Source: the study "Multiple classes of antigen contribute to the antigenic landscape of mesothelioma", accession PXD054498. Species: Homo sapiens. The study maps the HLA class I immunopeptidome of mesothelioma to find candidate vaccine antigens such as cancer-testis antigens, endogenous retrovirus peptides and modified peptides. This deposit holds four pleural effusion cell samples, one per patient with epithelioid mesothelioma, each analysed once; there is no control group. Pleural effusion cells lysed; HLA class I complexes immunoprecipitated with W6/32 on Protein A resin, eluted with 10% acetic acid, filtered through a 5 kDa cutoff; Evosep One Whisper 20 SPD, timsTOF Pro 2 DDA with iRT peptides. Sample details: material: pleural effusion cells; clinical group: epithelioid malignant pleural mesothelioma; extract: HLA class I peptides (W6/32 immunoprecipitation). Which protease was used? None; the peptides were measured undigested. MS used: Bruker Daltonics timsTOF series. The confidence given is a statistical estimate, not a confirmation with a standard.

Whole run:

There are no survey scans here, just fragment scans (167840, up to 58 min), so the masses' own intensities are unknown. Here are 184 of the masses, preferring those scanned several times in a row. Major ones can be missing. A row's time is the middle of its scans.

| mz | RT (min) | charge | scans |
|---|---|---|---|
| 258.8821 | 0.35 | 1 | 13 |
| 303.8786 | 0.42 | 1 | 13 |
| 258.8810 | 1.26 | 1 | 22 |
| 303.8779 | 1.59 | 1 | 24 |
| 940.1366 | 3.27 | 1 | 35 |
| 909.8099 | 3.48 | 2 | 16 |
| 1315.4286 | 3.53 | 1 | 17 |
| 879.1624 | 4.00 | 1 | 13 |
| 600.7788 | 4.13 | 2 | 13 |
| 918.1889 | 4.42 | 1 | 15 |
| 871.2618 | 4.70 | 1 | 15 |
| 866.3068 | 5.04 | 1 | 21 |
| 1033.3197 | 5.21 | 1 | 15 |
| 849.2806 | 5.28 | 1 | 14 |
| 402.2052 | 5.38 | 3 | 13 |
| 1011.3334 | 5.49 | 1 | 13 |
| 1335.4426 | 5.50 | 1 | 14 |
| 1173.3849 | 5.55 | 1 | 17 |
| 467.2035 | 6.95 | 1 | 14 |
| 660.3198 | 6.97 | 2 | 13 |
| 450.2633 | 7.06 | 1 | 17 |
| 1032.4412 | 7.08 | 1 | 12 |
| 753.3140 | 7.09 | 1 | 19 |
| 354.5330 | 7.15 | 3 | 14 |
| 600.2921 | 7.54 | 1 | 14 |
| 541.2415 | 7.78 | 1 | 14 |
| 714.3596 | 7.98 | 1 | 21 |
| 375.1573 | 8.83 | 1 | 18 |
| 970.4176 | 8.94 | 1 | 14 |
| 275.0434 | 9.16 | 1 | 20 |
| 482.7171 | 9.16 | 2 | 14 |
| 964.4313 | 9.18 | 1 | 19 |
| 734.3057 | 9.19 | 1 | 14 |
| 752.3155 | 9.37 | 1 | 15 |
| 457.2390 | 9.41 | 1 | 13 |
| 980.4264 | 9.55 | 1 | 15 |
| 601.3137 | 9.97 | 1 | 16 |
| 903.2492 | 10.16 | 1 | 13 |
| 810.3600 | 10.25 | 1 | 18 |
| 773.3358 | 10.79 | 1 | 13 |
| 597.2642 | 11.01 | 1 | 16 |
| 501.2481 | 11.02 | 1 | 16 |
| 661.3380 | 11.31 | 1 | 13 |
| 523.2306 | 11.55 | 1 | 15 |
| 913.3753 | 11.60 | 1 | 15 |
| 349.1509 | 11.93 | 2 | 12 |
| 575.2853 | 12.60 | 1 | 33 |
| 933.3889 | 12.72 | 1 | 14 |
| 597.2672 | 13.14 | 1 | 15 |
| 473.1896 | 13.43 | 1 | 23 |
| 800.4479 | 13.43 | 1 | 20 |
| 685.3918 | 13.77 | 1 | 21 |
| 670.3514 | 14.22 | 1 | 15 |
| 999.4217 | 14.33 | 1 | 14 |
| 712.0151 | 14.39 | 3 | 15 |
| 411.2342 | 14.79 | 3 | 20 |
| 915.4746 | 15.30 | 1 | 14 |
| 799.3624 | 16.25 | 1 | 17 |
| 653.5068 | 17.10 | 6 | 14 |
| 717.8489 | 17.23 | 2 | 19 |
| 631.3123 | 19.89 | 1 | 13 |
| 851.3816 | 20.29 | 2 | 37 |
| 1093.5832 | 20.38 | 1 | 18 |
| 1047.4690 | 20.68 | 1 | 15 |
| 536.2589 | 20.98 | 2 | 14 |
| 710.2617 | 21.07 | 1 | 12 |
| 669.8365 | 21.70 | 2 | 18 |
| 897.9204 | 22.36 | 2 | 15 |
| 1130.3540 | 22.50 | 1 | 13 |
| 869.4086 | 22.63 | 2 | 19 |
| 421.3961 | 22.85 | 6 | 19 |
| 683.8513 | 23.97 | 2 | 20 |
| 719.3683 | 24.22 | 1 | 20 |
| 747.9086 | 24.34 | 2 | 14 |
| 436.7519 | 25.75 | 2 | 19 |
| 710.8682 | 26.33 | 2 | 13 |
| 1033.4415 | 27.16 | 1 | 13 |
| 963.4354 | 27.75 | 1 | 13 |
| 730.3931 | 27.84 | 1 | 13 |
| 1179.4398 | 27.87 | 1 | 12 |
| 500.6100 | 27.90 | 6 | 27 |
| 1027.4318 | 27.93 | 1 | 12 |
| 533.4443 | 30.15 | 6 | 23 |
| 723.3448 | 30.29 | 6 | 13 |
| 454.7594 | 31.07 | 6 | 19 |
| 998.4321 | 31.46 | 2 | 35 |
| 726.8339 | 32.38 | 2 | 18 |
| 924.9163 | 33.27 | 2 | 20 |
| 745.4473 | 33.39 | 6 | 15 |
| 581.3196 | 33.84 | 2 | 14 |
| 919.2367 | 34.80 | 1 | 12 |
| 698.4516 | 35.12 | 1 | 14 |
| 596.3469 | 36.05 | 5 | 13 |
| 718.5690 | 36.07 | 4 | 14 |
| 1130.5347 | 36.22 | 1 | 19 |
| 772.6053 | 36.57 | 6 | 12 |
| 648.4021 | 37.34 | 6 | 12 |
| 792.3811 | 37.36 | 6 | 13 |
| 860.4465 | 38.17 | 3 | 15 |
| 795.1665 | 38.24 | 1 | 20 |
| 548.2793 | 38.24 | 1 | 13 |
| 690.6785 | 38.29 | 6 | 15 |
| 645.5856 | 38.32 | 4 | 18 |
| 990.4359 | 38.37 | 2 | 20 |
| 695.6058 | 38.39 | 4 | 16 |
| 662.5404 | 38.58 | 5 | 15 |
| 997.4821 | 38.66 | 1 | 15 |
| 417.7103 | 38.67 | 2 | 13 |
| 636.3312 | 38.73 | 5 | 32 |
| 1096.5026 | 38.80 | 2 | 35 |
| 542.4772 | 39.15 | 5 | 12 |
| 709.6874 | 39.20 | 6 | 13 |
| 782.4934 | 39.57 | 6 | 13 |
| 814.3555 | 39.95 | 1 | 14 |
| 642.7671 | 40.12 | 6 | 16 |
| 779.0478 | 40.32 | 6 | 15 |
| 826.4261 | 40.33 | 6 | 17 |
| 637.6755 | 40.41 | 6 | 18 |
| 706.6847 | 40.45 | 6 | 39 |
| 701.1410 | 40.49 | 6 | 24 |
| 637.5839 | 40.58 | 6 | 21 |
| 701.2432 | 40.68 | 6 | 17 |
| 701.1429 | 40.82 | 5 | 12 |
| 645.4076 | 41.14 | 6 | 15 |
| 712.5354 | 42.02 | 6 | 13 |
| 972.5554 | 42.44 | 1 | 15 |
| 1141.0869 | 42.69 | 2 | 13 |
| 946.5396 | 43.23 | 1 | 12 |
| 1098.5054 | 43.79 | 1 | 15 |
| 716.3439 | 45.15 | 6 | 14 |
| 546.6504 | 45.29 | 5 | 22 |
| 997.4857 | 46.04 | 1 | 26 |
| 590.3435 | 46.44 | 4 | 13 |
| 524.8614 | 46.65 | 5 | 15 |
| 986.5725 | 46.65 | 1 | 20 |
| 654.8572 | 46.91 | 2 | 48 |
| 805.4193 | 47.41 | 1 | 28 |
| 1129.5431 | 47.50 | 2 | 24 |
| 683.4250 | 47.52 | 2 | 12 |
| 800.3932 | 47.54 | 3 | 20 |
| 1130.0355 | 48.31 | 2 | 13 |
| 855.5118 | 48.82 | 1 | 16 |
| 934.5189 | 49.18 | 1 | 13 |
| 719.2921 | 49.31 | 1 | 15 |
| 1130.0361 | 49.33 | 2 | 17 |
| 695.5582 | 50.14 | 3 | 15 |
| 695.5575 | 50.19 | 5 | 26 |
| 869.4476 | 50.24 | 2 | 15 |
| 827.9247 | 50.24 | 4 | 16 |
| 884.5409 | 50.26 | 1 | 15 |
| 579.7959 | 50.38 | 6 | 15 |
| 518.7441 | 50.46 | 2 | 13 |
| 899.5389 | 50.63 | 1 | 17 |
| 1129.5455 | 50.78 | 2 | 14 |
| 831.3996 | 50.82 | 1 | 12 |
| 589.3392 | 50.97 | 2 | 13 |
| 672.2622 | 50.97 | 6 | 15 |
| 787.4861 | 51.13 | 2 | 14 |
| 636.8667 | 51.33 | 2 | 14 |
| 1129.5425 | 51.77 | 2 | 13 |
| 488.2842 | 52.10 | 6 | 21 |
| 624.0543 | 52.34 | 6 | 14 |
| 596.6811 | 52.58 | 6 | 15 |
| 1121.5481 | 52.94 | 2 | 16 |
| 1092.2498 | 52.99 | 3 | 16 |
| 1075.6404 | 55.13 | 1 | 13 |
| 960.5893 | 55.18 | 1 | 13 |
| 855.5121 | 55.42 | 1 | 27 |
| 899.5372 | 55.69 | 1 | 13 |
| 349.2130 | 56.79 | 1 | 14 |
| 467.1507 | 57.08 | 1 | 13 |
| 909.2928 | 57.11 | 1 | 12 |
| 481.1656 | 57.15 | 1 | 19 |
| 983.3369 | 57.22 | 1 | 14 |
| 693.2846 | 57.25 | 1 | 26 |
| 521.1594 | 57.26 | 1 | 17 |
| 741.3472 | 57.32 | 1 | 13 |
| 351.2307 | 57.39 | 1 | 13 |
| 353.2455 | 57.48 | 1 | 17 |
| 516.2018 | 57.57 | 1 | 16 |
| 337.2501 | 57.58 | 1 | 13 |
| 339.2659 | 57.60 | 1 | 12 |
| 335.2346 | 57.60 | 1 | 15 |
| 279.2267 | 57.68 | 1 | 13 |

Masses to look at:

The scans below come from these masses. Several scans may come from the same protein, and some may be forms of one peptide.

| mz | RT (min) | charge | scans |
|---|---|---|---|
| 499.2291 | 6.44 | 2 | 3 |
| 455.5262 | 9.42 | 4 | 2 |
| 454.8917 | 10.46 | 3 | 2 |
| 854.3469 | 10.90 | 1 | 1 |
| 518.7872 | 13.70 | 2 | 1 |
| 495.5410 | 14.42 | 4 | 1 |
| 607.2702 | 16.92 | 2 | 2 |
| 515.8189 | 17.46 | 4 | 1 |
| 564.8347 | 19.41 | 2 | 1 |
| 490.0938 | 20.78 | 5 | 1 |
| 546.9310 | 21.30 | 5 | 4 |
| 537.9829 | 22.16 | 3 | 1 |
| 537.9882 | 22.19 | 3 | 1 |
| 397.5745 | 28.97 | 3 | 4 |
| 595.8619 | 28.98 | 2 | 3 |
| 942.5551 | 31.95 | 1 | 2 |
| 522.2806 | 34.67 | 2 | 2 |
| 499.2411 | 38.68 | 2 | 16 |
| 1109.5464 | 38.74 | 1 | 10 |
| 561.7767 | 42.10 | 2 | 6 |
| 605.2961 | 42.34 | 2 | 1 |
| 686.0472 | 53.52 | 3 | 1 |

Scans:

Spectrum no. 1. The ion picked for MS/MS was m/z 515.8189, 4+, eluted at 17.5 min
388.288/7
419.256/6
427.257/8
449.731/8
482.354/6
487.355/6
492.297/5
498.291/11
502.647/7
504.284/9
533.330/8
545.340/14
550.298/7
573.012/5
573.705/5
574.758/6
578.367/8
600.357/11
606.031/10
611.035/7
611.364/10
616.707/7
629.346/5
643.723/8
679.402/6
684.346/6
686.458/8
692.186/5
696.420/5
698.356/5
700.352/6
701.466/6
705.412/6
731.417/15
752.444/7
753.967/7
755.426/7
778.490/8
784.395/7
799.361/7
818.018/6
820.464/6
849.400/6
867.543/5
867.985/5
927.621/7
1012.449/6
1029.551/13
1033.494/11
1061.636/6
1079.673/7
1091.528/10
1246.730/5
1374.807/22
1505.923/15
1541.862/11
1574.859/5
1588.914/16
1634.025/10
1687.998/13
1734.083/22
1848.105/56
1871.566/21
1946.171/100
Peak annotations:
* 388.288 = y3
* 427.257 = b4
* 487.355 = y4
* 502.647 = y13^3+
* 545.340 = y14^3+
* 578.367 = y15^3+
* 616.707 = y16^3+
* 643.723 = b17^3+
* 679.402 = b12-17^2+
* 686.458 = y6
* 927.621 = y8
* 1246.730 = b11
* 1374.807 = b12
* 1505.923 = y13
* 1634.025 = y14
* 1848.105 = y16
Top hit: IVDVKANKHQIKQAVKKL
Est. probability: 0.99
From: Large ribosomal subunit protein uL23 (RPL23A, P62750)

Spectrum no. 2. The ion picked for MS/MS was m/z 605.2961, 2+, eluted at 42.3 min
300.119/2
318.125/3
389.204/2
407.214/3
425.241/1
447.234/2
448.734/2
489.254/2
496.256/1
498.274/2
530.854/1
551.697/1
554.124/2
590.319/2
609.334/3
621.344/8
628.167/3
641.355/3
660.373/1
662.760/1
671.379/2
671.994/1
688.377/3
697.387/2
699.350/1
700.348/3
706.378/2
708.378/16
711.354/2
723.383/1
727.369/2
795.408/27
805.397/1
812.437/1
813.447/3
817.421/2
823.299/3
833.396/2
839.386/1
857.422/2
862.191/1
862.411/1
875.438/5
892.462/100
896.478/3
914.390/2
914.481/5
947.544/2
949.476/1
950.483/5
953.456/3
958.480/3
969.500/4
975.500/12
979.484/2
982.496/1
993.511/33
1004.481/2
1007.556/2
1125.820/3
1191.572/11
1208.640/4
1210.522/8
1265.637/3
Peak annotations:
* 300.119 = b3-18
* 318.125 = b3
* 389.204 = y6-18^2+
* 621.344 = y4
* 688.377 = int PSSFLR
* 708.378 = y5
* 795.408 = y6
* 875.438 = y7-17
* 892.462 = y7
* 975.500 = y8-18
* 993.511 = y8
Top hit: SETPSSFLRW
Est. probability: 0.99
From: Hyaluronan synthase 1 (HAS1, Q92839)

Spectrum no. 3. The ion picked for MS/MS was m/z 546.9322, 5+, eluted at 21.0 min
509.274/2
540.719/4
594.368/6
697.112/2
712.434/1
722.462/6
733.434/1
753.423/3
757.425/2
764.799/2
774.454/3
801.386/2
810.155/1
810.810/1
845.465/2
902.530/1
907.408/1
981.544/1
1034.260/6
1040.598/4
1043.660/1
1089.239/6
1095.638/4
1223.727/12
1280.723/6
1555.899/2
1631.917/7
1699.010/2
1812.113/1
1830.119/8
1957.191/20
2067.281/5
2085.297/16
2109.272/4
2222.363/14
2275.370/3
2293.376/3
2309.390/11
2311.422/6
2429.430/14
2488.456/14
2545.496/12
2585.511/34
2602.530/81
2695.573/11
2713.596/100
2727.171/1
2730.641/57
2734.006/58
Peak annotations:
* 509.274 = b5
* 757.425 = b7-17
* 902.530 = b8
* 1223.727 = y20^2+
* 1555.899 = y13-17
* 1812.113 = y15-17
* 1957.191 = y16
* 2067.281 = y17-18
* 2085.297 = y17
* 2222.363 = y18
* 2309.390 = y19
* 2429.430 = y20-17
* 2545.496 = y21
* 2585.511 = y22-17
* 2602.530 = y22
* 2730.641 = parent
Top hit: KGVHSHKKKKIRTSPTFRRPKTL
Est. probability: 0.90
From: Large ribosomal subunit protein uL23 (RPL23A, P62750)

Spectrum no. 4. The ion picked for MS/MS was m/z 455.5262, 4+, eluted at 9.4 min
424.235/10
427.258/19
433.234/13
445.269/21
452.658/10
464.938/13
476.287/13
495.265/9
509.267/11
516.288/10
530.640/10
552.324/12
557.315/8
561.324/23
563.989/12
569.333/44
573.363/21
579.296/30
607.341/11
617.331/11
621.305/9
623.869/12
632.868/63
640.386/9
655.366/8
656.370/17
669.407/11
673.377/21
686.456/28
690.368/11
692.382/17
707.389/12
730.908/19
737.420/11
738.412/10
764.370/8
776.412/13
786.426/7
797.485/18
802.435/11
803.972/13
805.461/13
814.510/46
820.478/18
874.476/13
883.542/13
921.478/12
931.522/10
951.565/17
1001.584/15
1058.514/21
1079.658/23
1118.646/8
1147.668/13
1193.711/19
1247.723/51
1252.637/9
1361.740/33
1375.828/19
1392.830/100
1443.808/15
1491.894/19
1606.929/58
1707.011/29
Compared with scan 1, the neutral mass is about 241.17 Da lighter. The peaks in common include scan 1's b4. Shifted by that mass, divided by the ion's charge: that scan's y8 to 686.456 (y6 here), y14 to 1392.830 (y12 here), y14^3+ to 464.938 (y12^3+ here), y16 to 1606.929 (y14 here).
Peak annotations:
* 427.258 = b4
* 445.269 = y4
* 464.938 = y12^3+
* 476.287 = y8^2+
* 569.333 = y15^3+
* 573.363 = y5
* 623.869 = b11^2+
* 632.868 = y11^2+
* 669.407 = y6-17
* 686.456 = y6
* 797.485 = y7-17
* 803.972 = y14^2+
* 814.510 = y7
* 951.565 = y8
* 1079.658 = y9
* 1193.711 = y10
* 1247.723 = y11-17
* 1375.828 = y12-17
* 1392.830 = y12
* 1491.894 = y13
* 1606.929 = y14
Top hit: IVDVKANKHQIKQAVK
Est. probability: 0.99
From: Large ribosomal subunit protein uL23 (RPL23A, P62750)

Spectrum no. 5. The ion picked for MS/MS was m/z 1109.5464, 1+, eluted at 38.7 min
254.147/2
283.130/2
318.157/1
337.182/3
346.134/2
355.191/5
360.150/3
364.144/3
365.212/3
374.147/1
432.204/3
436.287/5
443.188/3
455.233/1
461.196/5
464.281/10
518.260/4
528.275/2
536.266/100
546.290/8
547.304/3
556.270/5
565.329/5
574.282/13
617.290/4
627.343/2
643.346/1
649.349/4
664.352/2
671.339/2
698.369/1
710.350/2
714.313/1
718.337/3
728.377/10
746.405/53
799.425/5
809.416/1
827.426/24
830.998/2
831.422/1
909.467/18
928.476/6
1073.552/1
Peak annotations:
* 254.147 = int PGV
* 283.130 = y2
* 355.191 = int PGVT
* 364.144 = b3
* 365.212 = int PLPG
* 461.196 = b4
* 464.281 = int PLPGV
* 518.260 = y5-18
* 536.266 = y5
* 546.290 = a5
* 556.270 = b5-18
* 565.329 = int PLPGVT
* 574.282 = b5
* 643.346 = a6
* 649.349 = y6
* 671.339 = b6
* 710.350 = b7-18
* 728.377 = b7
* 746.405 = y7
* 799.425 = a8
* 809.416 = b8-18
* 827.426 = b8
* 909.467 = y8
* 928.476 = b9
Top hit: EAYPLPGVTY
Est. probability: 0.99
From: Zinc finger SWIM domain-containing protein 8 (ZSWIM8, A7E2V4)

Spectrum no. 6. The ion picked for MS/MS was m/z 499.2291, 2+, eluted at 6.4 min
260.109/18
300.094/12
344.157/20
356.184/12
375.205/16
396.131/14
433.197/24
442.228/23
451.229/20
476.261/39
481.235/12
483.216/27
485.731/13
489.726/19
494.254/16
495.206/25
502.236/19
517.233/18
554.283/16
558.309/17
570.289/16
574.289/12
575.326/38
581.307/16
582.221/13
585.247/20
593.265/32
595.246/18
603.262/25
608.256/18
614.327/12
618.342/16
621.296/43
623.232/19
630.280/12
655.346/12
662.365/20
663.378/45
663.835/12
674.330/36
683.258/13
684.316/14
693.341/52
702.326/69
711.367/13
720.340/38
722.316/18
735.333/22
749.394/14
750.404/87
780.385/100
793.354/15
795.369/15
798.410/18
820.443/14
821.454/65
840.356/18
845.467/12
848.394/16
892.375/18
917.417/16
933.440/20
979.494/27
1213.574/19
Peak annotations: -
Top hit: unassigned

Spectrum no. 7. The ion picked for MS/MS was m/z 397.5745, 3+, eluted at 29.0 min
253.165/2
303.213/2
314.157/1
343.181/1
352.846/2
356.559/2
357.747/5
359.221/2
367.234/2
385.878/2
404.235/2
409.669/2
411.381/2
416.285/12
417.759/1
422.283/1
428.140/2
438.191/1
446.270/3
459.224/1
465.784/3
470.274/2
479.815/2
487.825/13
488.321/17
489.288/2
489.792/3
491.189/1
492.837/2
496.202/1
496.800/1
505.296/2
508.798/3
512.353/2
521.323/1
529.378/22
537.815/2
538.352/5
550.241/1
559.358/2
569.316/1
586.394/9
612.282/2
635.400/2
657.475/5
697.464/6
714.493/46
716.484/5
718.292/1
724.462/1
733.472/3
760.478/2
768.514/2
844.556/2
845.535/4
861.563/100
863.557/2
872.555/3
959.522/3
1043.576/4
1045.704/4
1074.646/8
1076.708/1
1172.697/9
Peak annotations:
* 303.213 = y2
* 357.747 = y6^2+
* 416.285 = y3
* 446.270 = int IFGK
* 459.224 = b4-18
* 487.825 = y8^2+
* 512.353 = y4-17
* 529.378 = y4
* 538.352 = y9^2+
* 657.475 = y5
* 697.464 = y6-17
* 714.493 = y6
* 844.556 = y7-17
* 861.563 = y7
Top hit: DTIFGKIIRK
Est. probability: 0.99
From: Adenosine 5'-monophosphoramidase HINT1 (HINT1, P49773)

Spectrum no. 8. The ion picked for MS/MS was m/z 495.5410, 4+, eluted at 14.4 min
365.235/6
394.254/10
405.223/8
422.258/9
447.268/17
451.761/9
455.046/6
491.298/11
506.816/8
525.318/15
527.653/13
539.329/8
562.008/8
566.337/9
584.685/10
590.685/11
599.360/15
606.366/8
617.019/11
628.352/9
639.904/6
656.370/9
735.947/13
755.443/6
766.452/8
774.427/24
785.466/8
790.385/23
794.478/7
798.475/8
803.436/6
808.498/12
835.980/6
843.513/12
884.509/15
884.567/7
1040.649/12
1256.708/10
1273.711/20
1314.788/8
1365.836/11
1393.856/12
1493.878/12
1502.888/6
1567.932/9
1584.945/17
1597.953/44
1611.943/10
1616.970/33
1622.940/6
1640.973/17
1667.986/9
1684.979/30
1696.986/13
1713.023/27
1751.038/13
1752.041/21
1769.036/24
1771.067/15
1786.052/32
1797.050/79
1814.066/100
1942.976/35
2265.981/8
Peak annotations:
* 394.254 = a4
* 405.223 = b4-17
* 422.258 = b4
* 451.761 = b8^2+
* 491.298 = parent-17^4+
* 506.816 = b9-18^2+
* 539.329 = y9^2+
* 628.352 = b6-18
* 735.947 = y12^2+
* 774.427 = b7
* 803.436 = y7-18
* 808.498 = b14^2+
* 884.509 = b8-18
* 1597.953 = b14-18
* 1713.023 = b15
* 1797.050 = b16-17
* 1814.066 = b16
Top hit: KGVHSHKKKKIRTSPTF
Est. probability: 0.90
From: Large ribosomal subunit protein uL23 (RPL23A, P62750)

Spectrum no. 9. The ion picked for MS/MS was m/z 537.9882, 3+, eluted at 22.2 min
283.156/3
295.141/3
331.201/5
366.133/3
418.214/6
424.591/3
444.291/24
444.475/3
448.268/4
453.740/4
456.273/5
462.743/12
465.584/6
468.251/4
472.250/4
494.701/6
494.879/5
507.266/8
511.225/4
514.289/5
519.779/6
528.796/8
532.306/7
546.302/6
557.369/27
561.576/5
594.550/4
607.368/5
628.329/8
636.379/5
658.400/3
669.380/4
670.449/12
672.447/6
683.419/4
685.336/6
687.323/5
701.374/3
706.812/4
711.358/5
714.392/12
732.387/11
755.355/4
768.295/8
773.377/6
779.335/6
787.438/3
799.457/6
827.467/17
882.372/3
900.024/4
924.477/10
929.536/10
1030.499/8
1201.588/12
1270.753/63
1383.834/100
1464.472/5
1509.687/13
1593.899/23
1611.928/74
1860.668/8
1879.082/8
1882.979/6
Peak annotations:
* 331.201 = y3
* 444.291 = y4
* 456.273 = y9-18^2+
* 462.743 = b9-18^2+
* 519.779 = b10-17^2+
* 532.306 = parent-17^3+
* 557.369 = y5
* 607.368 = y11^2+
* 670.449 = y6
* 683.419 = b6
* 827.467 = b8
* 924.477 = b9-18
* 929.536 = y9
* 1270.753 = y12
* 1383.834 = y13
* 1611.928 = parent
Top hit: EVIGKRGSDIIIVGR
Est. probability: 0.99
From: Uridine 5'-monophosphate synthase (UMPS, P11172)

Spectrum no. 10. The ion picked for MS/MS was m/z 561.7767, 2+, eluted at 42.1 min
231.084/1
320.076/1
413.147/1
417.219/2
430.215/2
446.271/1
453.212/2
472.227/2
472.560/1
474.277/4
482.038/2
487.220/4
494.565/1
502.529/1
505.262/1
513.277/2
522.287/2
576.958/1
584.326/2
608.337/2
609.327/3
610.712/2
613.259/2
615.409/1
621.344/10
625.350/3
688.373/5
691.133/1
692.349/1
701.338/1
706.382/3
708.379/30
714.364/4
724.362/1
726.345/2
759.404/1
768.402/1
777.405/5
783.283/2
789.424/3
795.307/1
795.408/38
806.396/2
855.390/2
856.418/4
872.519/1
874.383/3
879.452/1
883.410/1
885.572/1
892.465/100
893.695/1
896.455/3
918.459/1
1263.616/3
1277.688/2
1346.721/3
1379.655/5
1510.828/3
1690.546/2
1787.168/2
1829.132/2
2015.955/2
Relative to scan 2, the neutral mass is about 87.04 Da lighter. Recurring here: that scan's y4, y5, y6 and y7.
Peak annotations:
* 474.277 = y3
* 621.344 = y4
* 688.373 = int PSSFLR
* 708.379 = y5
* 777.405 = y6-18
* 795.408 = y6
* 892.465 = y7
* 918.459 = b8
Top hit: ETPSSFLRW
Est. probability: 0.99
From: Hyaluronan synthase 1 (HAS1, Q92839)

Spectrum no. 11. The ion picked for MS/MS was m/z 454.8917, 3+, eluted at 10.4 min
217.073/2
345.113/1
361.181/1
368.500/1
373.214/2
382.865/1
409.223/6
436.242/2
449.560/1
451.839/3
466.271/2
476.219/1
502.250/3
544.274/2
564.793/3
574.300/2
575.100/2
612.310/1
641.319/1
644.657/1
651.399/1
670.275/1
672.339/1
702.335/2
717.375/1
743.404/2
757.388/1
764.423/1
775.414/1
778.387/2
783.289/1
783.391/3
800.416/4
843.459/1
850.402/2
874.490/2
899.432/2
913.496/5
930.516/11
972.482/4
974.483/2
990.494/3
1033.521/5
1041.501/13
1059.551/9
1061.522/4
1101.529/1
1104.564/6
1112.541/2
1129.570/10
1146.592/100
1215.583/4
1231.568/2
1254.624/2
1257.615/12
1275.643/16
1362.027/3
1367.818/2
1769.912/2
Peak annotations: -
Top hit: not identified

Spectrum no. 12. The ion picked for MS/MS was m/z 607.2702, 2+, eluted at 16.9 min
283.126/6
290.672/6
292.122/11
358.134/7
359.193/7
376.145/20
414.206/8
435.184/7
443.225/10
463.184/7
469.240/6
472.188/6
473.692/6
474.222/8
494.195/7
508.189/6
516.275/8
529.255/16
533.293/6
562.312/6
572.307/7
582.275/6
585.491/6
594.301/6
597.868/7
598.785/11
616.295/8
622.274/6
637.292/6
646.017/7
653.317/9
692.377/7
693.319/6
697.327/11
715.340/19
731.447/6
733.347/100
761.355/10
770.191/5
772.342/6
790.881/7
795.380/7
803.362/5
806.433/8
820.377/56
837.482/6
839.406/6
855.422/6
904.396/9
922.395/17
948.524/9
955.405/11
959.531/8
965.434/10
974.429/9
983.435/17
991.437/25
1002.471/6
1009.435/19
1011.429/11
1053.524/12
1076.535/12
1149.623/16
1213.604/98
Peak annotations:
* 292.122 = y2
* 376.145 = b3-18
* 463.184 = b4-18
* 508.189 = y4
* 529.255 = int PKTDS
* 715.340 = y6-18
* 733.347 = y6
* 803.362 = y7-17
* 820.377 = y7
* 904.396 = b8-18
* 922.395 = b8
* 965.434 = y8-18
* 983.435 = y8
* 991.437 = b9-18
* 1009.435 = b9
Top hit: ETYSPKTDSW
Est. probability: 0.99
From: Kelch-like protein 36 (KLHL36, Q8N4N3)

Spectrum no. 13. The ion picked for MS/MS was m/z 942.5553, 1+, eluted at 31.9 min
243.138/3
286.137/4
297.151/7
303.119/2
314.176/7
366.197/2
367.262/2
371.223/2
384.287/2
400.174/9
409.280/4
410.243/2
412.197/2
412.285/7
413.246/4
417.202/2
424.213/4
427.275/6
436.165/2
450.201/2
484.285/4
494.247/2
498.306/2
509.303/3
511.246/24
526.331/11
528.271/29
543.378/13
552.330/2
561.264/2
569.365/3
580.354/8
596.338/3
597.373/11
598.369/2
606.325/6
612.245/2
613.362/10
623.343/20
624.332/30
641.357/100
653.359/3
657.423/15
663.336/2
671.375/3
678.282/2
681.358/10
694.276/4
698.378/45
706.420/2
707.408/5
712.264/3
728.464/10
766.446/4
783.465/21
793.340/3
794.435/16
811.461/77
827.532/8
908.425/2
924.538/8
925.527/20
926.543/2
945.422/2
Peak annotations:
* 286.137 = b3
* 314.176 = int ANK
* 400.174 = b4
* 412.285 = int KIGI
* 413.246 = int VANK
* 511.246 = b5-17
* 528.271 = b5
* 543.378 = y5
* 613.362 = a6
* 623.343 = b6-18
* 624.332 = b6-17
* 641.357 = b6
* 657.423 = y6
* 681.358 = b7-17
* 698.378 = b7
* 728.464 = y7
* 783.465 = a8
* 794.435 = b8-17
* 811.461 = b8
* 827.532 = y8
* 924.538 = parent-18
* 925.527 = parent-17
* 926.543 = parent-17 isotope
Top hit: DVANKIGII
Est. probability: 0.99
From: Large ribosomal subunit protein uL23 (RPL23A, P62750)

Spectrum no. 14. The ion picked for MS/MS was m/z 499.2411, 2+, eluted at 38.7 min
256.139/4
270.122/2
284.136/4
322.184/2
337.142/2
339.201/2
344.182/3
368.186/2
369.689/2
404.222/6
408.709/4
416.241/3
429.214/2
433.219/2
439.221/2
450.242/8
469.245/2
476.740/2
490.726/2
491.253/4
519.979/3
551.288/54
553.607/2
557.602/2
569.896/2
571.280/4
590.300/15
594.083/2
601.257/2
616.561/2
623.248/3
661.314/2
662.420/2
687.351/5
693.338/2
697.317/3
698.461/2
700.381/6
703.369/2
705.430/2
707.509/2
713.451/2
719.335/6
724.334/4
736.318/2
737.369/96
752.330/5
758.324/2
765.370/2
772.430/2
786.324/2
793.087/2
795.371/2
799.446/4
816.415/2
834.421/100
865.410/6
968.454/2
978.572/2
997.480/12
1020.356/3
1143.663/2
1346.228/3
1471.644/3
Peak annotations: -
Top hit: unassigned

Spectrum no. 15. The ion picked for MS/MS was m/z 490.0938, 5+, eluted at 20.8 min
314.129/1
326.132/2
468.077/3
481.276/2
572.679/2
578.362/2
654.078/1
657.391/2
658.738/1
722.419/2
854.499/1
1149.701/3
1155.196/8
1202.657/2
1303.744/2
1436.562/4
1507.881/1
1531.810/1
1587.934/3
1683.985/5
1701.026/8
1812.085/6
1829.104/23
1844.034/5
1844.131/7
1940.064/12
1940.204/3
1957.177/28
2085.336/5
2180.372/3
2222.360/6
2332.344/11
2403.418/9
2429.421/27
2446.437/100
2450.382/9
Compared with scan 3, the neutral mass is about 284.19 Da lighter. Shared peaks include scan 3's y16, y17 and y18.
Peak annotations:
* 657.391 = b11-18^2+
* 1155.196 = y19^2+
* 1303.744 = y11
* 1683.985 = y14-17
* 1701.026 = y14
* 1812.085 = y15-17
* 1829.104 = y15
* 1940.204 = y16-17
* 1957.177 = y16
* 2085.336 = y17
* 2222.360 = y18
* 2446.437 = parent
Top hit: HSHKKKKIRTSPTFRRPKTL
Est. probability: 0.90
From: Large ribosomal subunit protein uL23 (RPL23A, P62750)

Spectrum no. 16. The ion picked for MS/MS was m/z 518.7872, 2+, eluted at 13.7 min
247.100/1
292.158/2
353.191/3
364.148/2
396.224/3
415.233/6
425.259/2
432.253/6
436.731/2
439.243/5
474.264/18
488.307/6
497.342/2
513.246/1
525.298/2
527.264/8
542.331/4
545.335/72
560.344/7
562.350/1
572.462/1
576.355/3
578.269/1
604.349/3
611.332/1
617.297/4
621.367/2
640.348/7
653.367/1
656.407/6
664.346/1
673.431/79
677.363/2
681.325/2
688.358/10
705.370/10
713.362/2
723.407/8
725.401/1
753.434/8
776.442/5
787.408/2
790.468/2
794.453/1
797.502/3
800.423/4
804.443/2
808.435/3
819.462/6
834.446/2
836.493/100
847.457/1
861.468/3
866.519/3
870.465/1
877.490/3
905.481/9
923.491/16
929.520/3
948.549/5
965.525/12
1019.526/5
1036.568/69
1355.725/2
Peak annotations:
* 353.191 = b6^2+
* 364.148 = b3
* 474.264 = y8-18^2+
* 488.307 = y4
* 545.335 = y5
* 656.407 = y6-17
* 673.431 = y6
* 677.363 = a6
* 688.358 = b6-17
* 705.370 = b6
* 776.442 = a7
* 787.408 = b7-17
* 804.443 = b7
* 819.462 = y7-17
* 836.493 = y7
* 877.490 = a8
* 905.481 = b8
* 965.525 = y8
* 1036.568 = parent
Top hit: AEYKGRVTL
Est. probability: 0.99
From: Immunoglobulin mu Fc receptor (FCMR, O60667)

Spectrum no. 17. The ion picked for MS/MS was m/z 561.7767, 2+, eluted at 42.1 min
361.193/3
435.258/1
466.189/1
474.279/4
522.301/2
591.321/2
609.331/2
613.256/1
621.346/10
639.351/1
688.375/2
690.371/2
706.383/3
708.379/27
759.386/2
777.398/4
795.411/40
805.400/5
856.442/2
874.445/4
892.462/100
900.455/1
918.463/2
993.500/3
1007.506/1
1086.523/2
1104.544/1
Same precursor as scan 10 and at about the same time. Shared peaks include that scan's b8, y3, y4, y5, y6 and y7.
Peak annotations:
* 361.193 = y2
* 474.279 = y3
* 621.346 = y4
* 688.375 = int PSSFLR
* 690.371 = y5-18
* 708.379 = y5
* 777.398 = y6-18
* 795.411 = y6
* 874.445 = y7-18
* 892.462 = y7
* 900.455 = b8-18
* 918.463 = b8
* 993.500 = y8
Top hit: ETPSSFLRW
Est. probability: 0.99
From: Hyaluronan synthase 1 (HAS1, Q92839)

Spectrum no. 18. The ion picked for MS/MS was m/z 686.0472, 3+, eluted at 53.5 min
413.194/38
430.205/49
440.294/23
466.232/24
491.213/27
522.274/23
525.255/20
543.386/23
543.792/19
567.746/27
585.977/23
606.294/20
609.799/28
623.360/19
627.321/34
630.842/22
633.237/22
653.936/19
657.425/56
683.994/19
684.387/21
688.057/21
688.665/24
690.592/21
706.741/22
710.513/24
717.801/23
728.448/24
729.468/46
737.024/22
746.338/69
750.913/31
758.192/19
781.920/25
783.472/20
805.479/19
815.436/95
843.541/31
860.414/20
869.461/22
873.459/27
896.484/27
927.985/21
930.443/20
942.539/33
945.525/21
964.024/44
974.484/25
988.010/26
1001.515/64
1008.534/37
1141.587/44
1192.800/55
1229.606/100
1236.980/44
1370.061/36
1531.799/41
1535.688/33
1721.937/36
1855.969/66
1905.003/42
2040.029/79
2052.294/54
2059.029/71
Against scan 13, the neutral mass is about 1113.57 Da heavier. Recurring here: scan 13's y5, y6 and y7.
Peak annotations:
* 440.294 = b4
* 543.386 = y5
* 606.294 = b11-18^2+
* 657.425 = y6
* 728.448 = y7
* 815.436 = b7
* 869.461 = b16-17^2+
* 930.443 = b8
* 942.539 = y9
* 1001.515 = b9
* 1229.606 = b11
Top hit: VRLAPDYDALDVANKIGII
Est. probability: 0.99
From: Large ribosomal subunit protein uL23 (RPL23A, P62750)

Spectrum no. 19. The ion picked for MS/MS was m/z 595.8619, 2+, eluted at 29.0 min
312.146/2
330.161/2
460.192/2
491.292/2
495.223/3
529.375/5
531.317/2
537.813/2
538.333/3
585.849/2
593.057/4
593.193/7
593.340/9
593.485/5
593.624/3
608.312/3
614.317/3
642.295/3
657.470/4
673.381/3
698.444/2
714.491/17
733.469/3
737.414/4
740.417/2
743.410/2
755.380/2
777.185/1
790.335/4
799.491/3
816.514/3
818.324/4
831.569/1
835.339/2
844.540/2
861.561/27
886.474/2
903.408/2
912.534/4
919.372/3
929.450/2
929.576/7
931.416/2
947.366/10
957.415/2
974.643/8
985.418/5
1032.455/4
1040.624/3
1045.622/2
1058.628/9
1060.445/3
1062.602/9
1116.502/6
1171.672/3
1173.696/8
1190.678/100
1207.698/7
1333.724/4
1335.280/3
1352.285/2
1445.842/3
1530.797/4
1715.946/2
Same neutral mass as scan 7, at another charge and at about the same time. The peaks in common include scan 7's y4, y5, y6 and y7.
Peak annotations:
* 312.146 = b3-18
* 330.161 = b3
* 529.375 = y4
* 657.470 = y5
* 714.491 = y6
* 844.540 = y7-17
* 861.561 = y7
* 974.643 = y8
Top hit: DTIFGKIIRK
Est. probability: 0.99
From: Adenosine 5'-monophosphoramidase HINT1 (HINT1, P49773)

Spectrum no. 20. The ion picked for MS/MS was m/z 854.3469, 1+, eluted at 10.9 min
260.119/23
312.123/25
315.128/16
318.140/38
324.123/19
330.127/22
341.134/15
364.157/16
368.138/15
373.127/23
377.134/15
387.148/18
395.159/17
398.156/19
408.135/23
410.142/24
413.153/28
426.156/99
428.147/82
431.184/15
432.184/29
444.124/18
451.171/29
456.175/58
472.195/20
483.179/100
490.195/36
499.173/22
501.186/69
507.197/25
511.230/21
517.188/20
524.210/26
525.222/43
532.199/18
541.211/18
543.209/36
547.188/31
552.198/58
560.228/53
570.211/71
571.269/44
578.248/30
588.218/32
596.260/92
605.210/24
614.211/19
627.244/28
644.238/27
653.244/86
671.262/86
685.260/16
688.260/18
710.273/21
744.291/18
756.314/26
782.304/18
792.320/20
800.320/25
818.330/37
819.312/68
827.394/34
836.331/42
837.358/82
Peak annotations:
* 315.128 = int EAGG
* 330.127 = b3
* 387.148 = b4
* 426.156 = b5-18
* 483.179 = b6-18
* 501.186 = b6
* 525.222 = y6
* 560.228 = a7
* 570.211 = b7-18
* 578.248 = y7-18
* 588.218 = b7
* 596.260 = y7
* 671.262 = b8-18
* 836.331 = parent-18
Top hit: EEAGGGSTF
Est. probability: 0.99
From: CCR4-NOT transcription complex subunit 11 (CNOT11, Q9UKZ1)

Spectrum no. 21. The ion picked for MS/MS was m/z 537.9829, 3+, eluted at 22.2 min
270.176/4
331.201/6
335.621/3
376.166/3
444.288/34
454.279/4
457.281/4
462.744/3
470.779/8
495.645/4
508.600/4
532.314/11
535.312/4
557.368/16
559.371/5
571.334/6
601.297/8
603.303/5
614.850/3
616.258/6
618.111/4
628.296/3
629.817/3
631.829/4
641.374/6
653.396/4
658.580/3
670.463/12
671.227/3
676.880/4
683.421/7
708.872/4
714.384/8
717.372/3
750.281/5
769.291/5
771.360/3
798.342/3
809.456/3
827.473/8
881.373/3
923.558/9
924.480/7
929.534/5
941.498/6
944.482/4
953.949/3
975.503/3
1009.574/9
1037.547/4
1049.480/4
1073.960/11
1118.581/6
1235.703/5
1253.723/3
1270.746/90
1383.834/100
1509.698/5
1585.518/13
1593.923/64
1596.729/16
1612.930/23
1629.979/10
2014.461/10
The same precursor as scan 9 and at about the same time. Shared peaks include that scan's b8, y3, y4, y5, y6, y9, y12 and y13.
Peak annotations:
* 270.176 = int VIG
* 331.201 = y3
* 444.288 = y4
* 462.744 = b9-18^2+
* 532.314 = parent-17^3+
* 557.368 = y5
* 641.374 = b12^2+
* 670.463 = y6
* 683.421 = b6
* 809.456 = b8-18
* 827.473 = b8
* 924.480 = b9-18
* 929.534 = y9
* 1037.547 = b10-18
* 1253.723 = y12-17
* 1270.746 = y12
* 1383.834 = y13
Top hit: EVIGKRGSDIIIVGR
Est. probability: 0.99
From: Uridine 5'-monophosphate synthase (UMPS, P11172)

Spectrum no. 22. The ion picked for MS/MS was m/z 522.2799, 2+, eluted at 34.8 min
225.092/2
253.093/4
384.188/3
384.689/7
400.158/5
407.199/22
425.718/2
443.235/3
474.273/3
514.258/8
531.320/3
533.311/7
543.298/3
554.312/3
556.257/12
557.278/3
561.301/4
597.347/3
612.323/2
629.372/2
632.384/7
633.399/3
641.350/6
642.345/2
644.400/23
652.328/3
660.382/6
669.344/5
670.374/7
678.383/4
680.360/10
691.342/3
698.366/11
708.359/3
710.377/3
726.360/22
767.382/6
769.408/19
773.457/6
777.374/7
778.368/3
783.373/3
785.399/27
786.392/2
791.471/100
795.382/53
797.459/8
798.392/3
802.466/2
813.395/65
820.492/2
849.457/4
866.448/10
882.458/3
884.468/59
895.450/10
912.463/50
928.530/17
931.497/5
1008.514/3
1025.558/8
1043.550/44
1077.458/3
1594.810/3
Peak annotations:
* 253.093 = b2
* 400.158 = b3
* 407.199 = b7^2+
* 474.273 = int FRLG
* 554.312 = int HFRL
* 556.257 = b4
* 641.350 = a5
* 642.345 = a5 isotope
* 644.400 = y6
* 669.344 = b5
* 698.366 = a6
* 708.359 = b6-18
* 726.360 = b6
* 773.457 = y7-18
* 785.399 = a7
* 786.392 = a7 isotope
* 791.471 = y7
* 795.382 = b7-18
* 813.395 = b7
* 884.468 = a8
* 912.463 = b8
* 928.530 = y8
* 1043.550 = parent
Top hit: DHFRLGSVL
Est. probability: 0.99
From: CCR4-NOT transcription complex subunit 11 (CNOT11, Q9UKZ1)

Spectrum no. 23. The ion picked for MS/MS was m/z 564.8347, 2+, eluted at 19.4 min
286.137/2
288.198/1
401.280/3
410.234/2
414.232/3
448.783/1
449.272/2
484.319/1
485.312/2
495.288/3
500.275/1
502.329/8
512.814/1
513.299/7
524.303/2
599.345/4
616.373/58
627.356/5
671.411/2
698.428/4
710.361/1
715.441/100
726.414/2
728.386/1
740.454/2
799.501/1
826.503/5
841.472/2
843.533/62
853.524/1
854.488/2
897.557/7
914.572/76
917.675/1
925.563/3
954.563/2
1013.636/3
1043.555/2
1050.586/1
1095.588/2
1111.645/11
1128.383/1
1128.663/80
Peak annotations:
* 286.137 = b3
* 288.198 = y2
* 401.280 = y3
* 414.232 = b4
* 448.783 = y8-18^2+
* 449.272 = y8-17^2+
* 484.319 = y4-18
* 485.312 = a5
* 495.288 = b5-18
* 502.329 = y4
* 513.299 = b5
* 599.345 = y5-17
* 616.373 = y5
* 715.441 = y6
* 728.386 = b7
* 826.503 = y7-17
* 841.472 = b8
* 843.533 = y7
* 914.572 = y8
* 954.563 = b9
* 1013.636 = y9
* 1128.663 = parent
Top hit: DVAKVNTLIR
Est. probability: 0.99
From: Large ribosomal subunit protein uL23 (RPL23A, P62750)

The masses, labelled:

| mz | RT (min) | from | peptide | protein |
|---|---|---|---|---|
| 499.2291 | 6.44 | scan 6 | not assigned | - |
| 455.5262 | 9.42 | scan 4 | IVDVKANKHQIKQAVK | RPL23A |
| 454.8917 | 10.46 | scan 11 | not assigned | - |
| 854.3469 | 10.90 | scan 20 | EEAGGGSTF | CNOT11 |
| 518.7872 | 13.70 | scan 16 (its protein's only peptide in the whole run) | AEYKGRVTL | FCMR (rests on one peptide) |
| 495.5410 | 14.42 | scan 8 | KGVHSHKKKKIRTSPTF | RPL23A |
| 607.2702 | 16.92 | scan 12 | ETYSPKTDSW | KLHL36 |
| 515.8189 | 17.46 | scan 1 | IVDVKANKHQIKQAVKKL | RPL23A |
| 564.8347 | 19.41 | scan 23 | DVAKVNTLIR | RPL23A |
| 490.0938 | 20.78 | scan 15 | HSHKKKKIRTSPTFRRPKTL | RPL23A |
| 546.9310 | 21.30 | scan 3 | KGVHSHKKKKIRTSPTFRRPKTL | RPL23A |
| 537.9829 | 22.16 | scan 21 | EVIGKRGSDIIIVGR | UMPS |
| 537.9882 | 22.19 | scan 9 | EVIGKRGSDIIIVGR | UMPS |
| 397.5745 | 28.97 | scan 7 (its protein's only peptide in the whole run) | DTIFGKIIRK | HINT1 (rests on one peptide) |
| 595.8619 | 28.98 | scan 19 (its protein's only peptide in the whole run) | DTIFGKIIRK | HINT1 (rests on one peptide) |
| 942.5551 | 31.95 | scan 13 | DVANKIGII | RPL23A |
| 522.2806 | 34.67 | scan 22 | DHFRLGSVL | CNOT11 |
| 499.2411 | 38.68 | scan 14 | not assigned | - |
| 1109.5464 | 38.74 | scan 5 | EAYPLPGVTY | ZSWIM8 |
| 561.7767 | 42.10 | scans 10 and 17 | ETPSSFLRW | HAS1 |
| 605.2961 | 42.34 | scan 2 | SETPSSFLRW | HAS1 |
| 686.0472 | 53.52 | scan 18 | VRLAPDYDALDVANKIGII | RPL23A |

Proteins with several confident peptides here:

- Scans 1, 3, 4, 8, 13, 15, 18 and 23: 8 peptides of Large ribosomal subunit protein uL23 (RPL23A, P62750). These scans cover residues 30-52, 99-116, 120-129 and 138-156 of its 156 residues.
- Scans 2, 10 and 17: 2 peptides of Hyaluronan synthase 1 (HAS1, Q92839). These scans cover residues 363-372 of its 578 residues.
- Scans 20 and 22: 2 peptides of CCR4-NOT transcription complex subunit 11 (CNOT11, Q9UKZ1). These scans cover residues 77-85 and 100-108 of its 510 residues.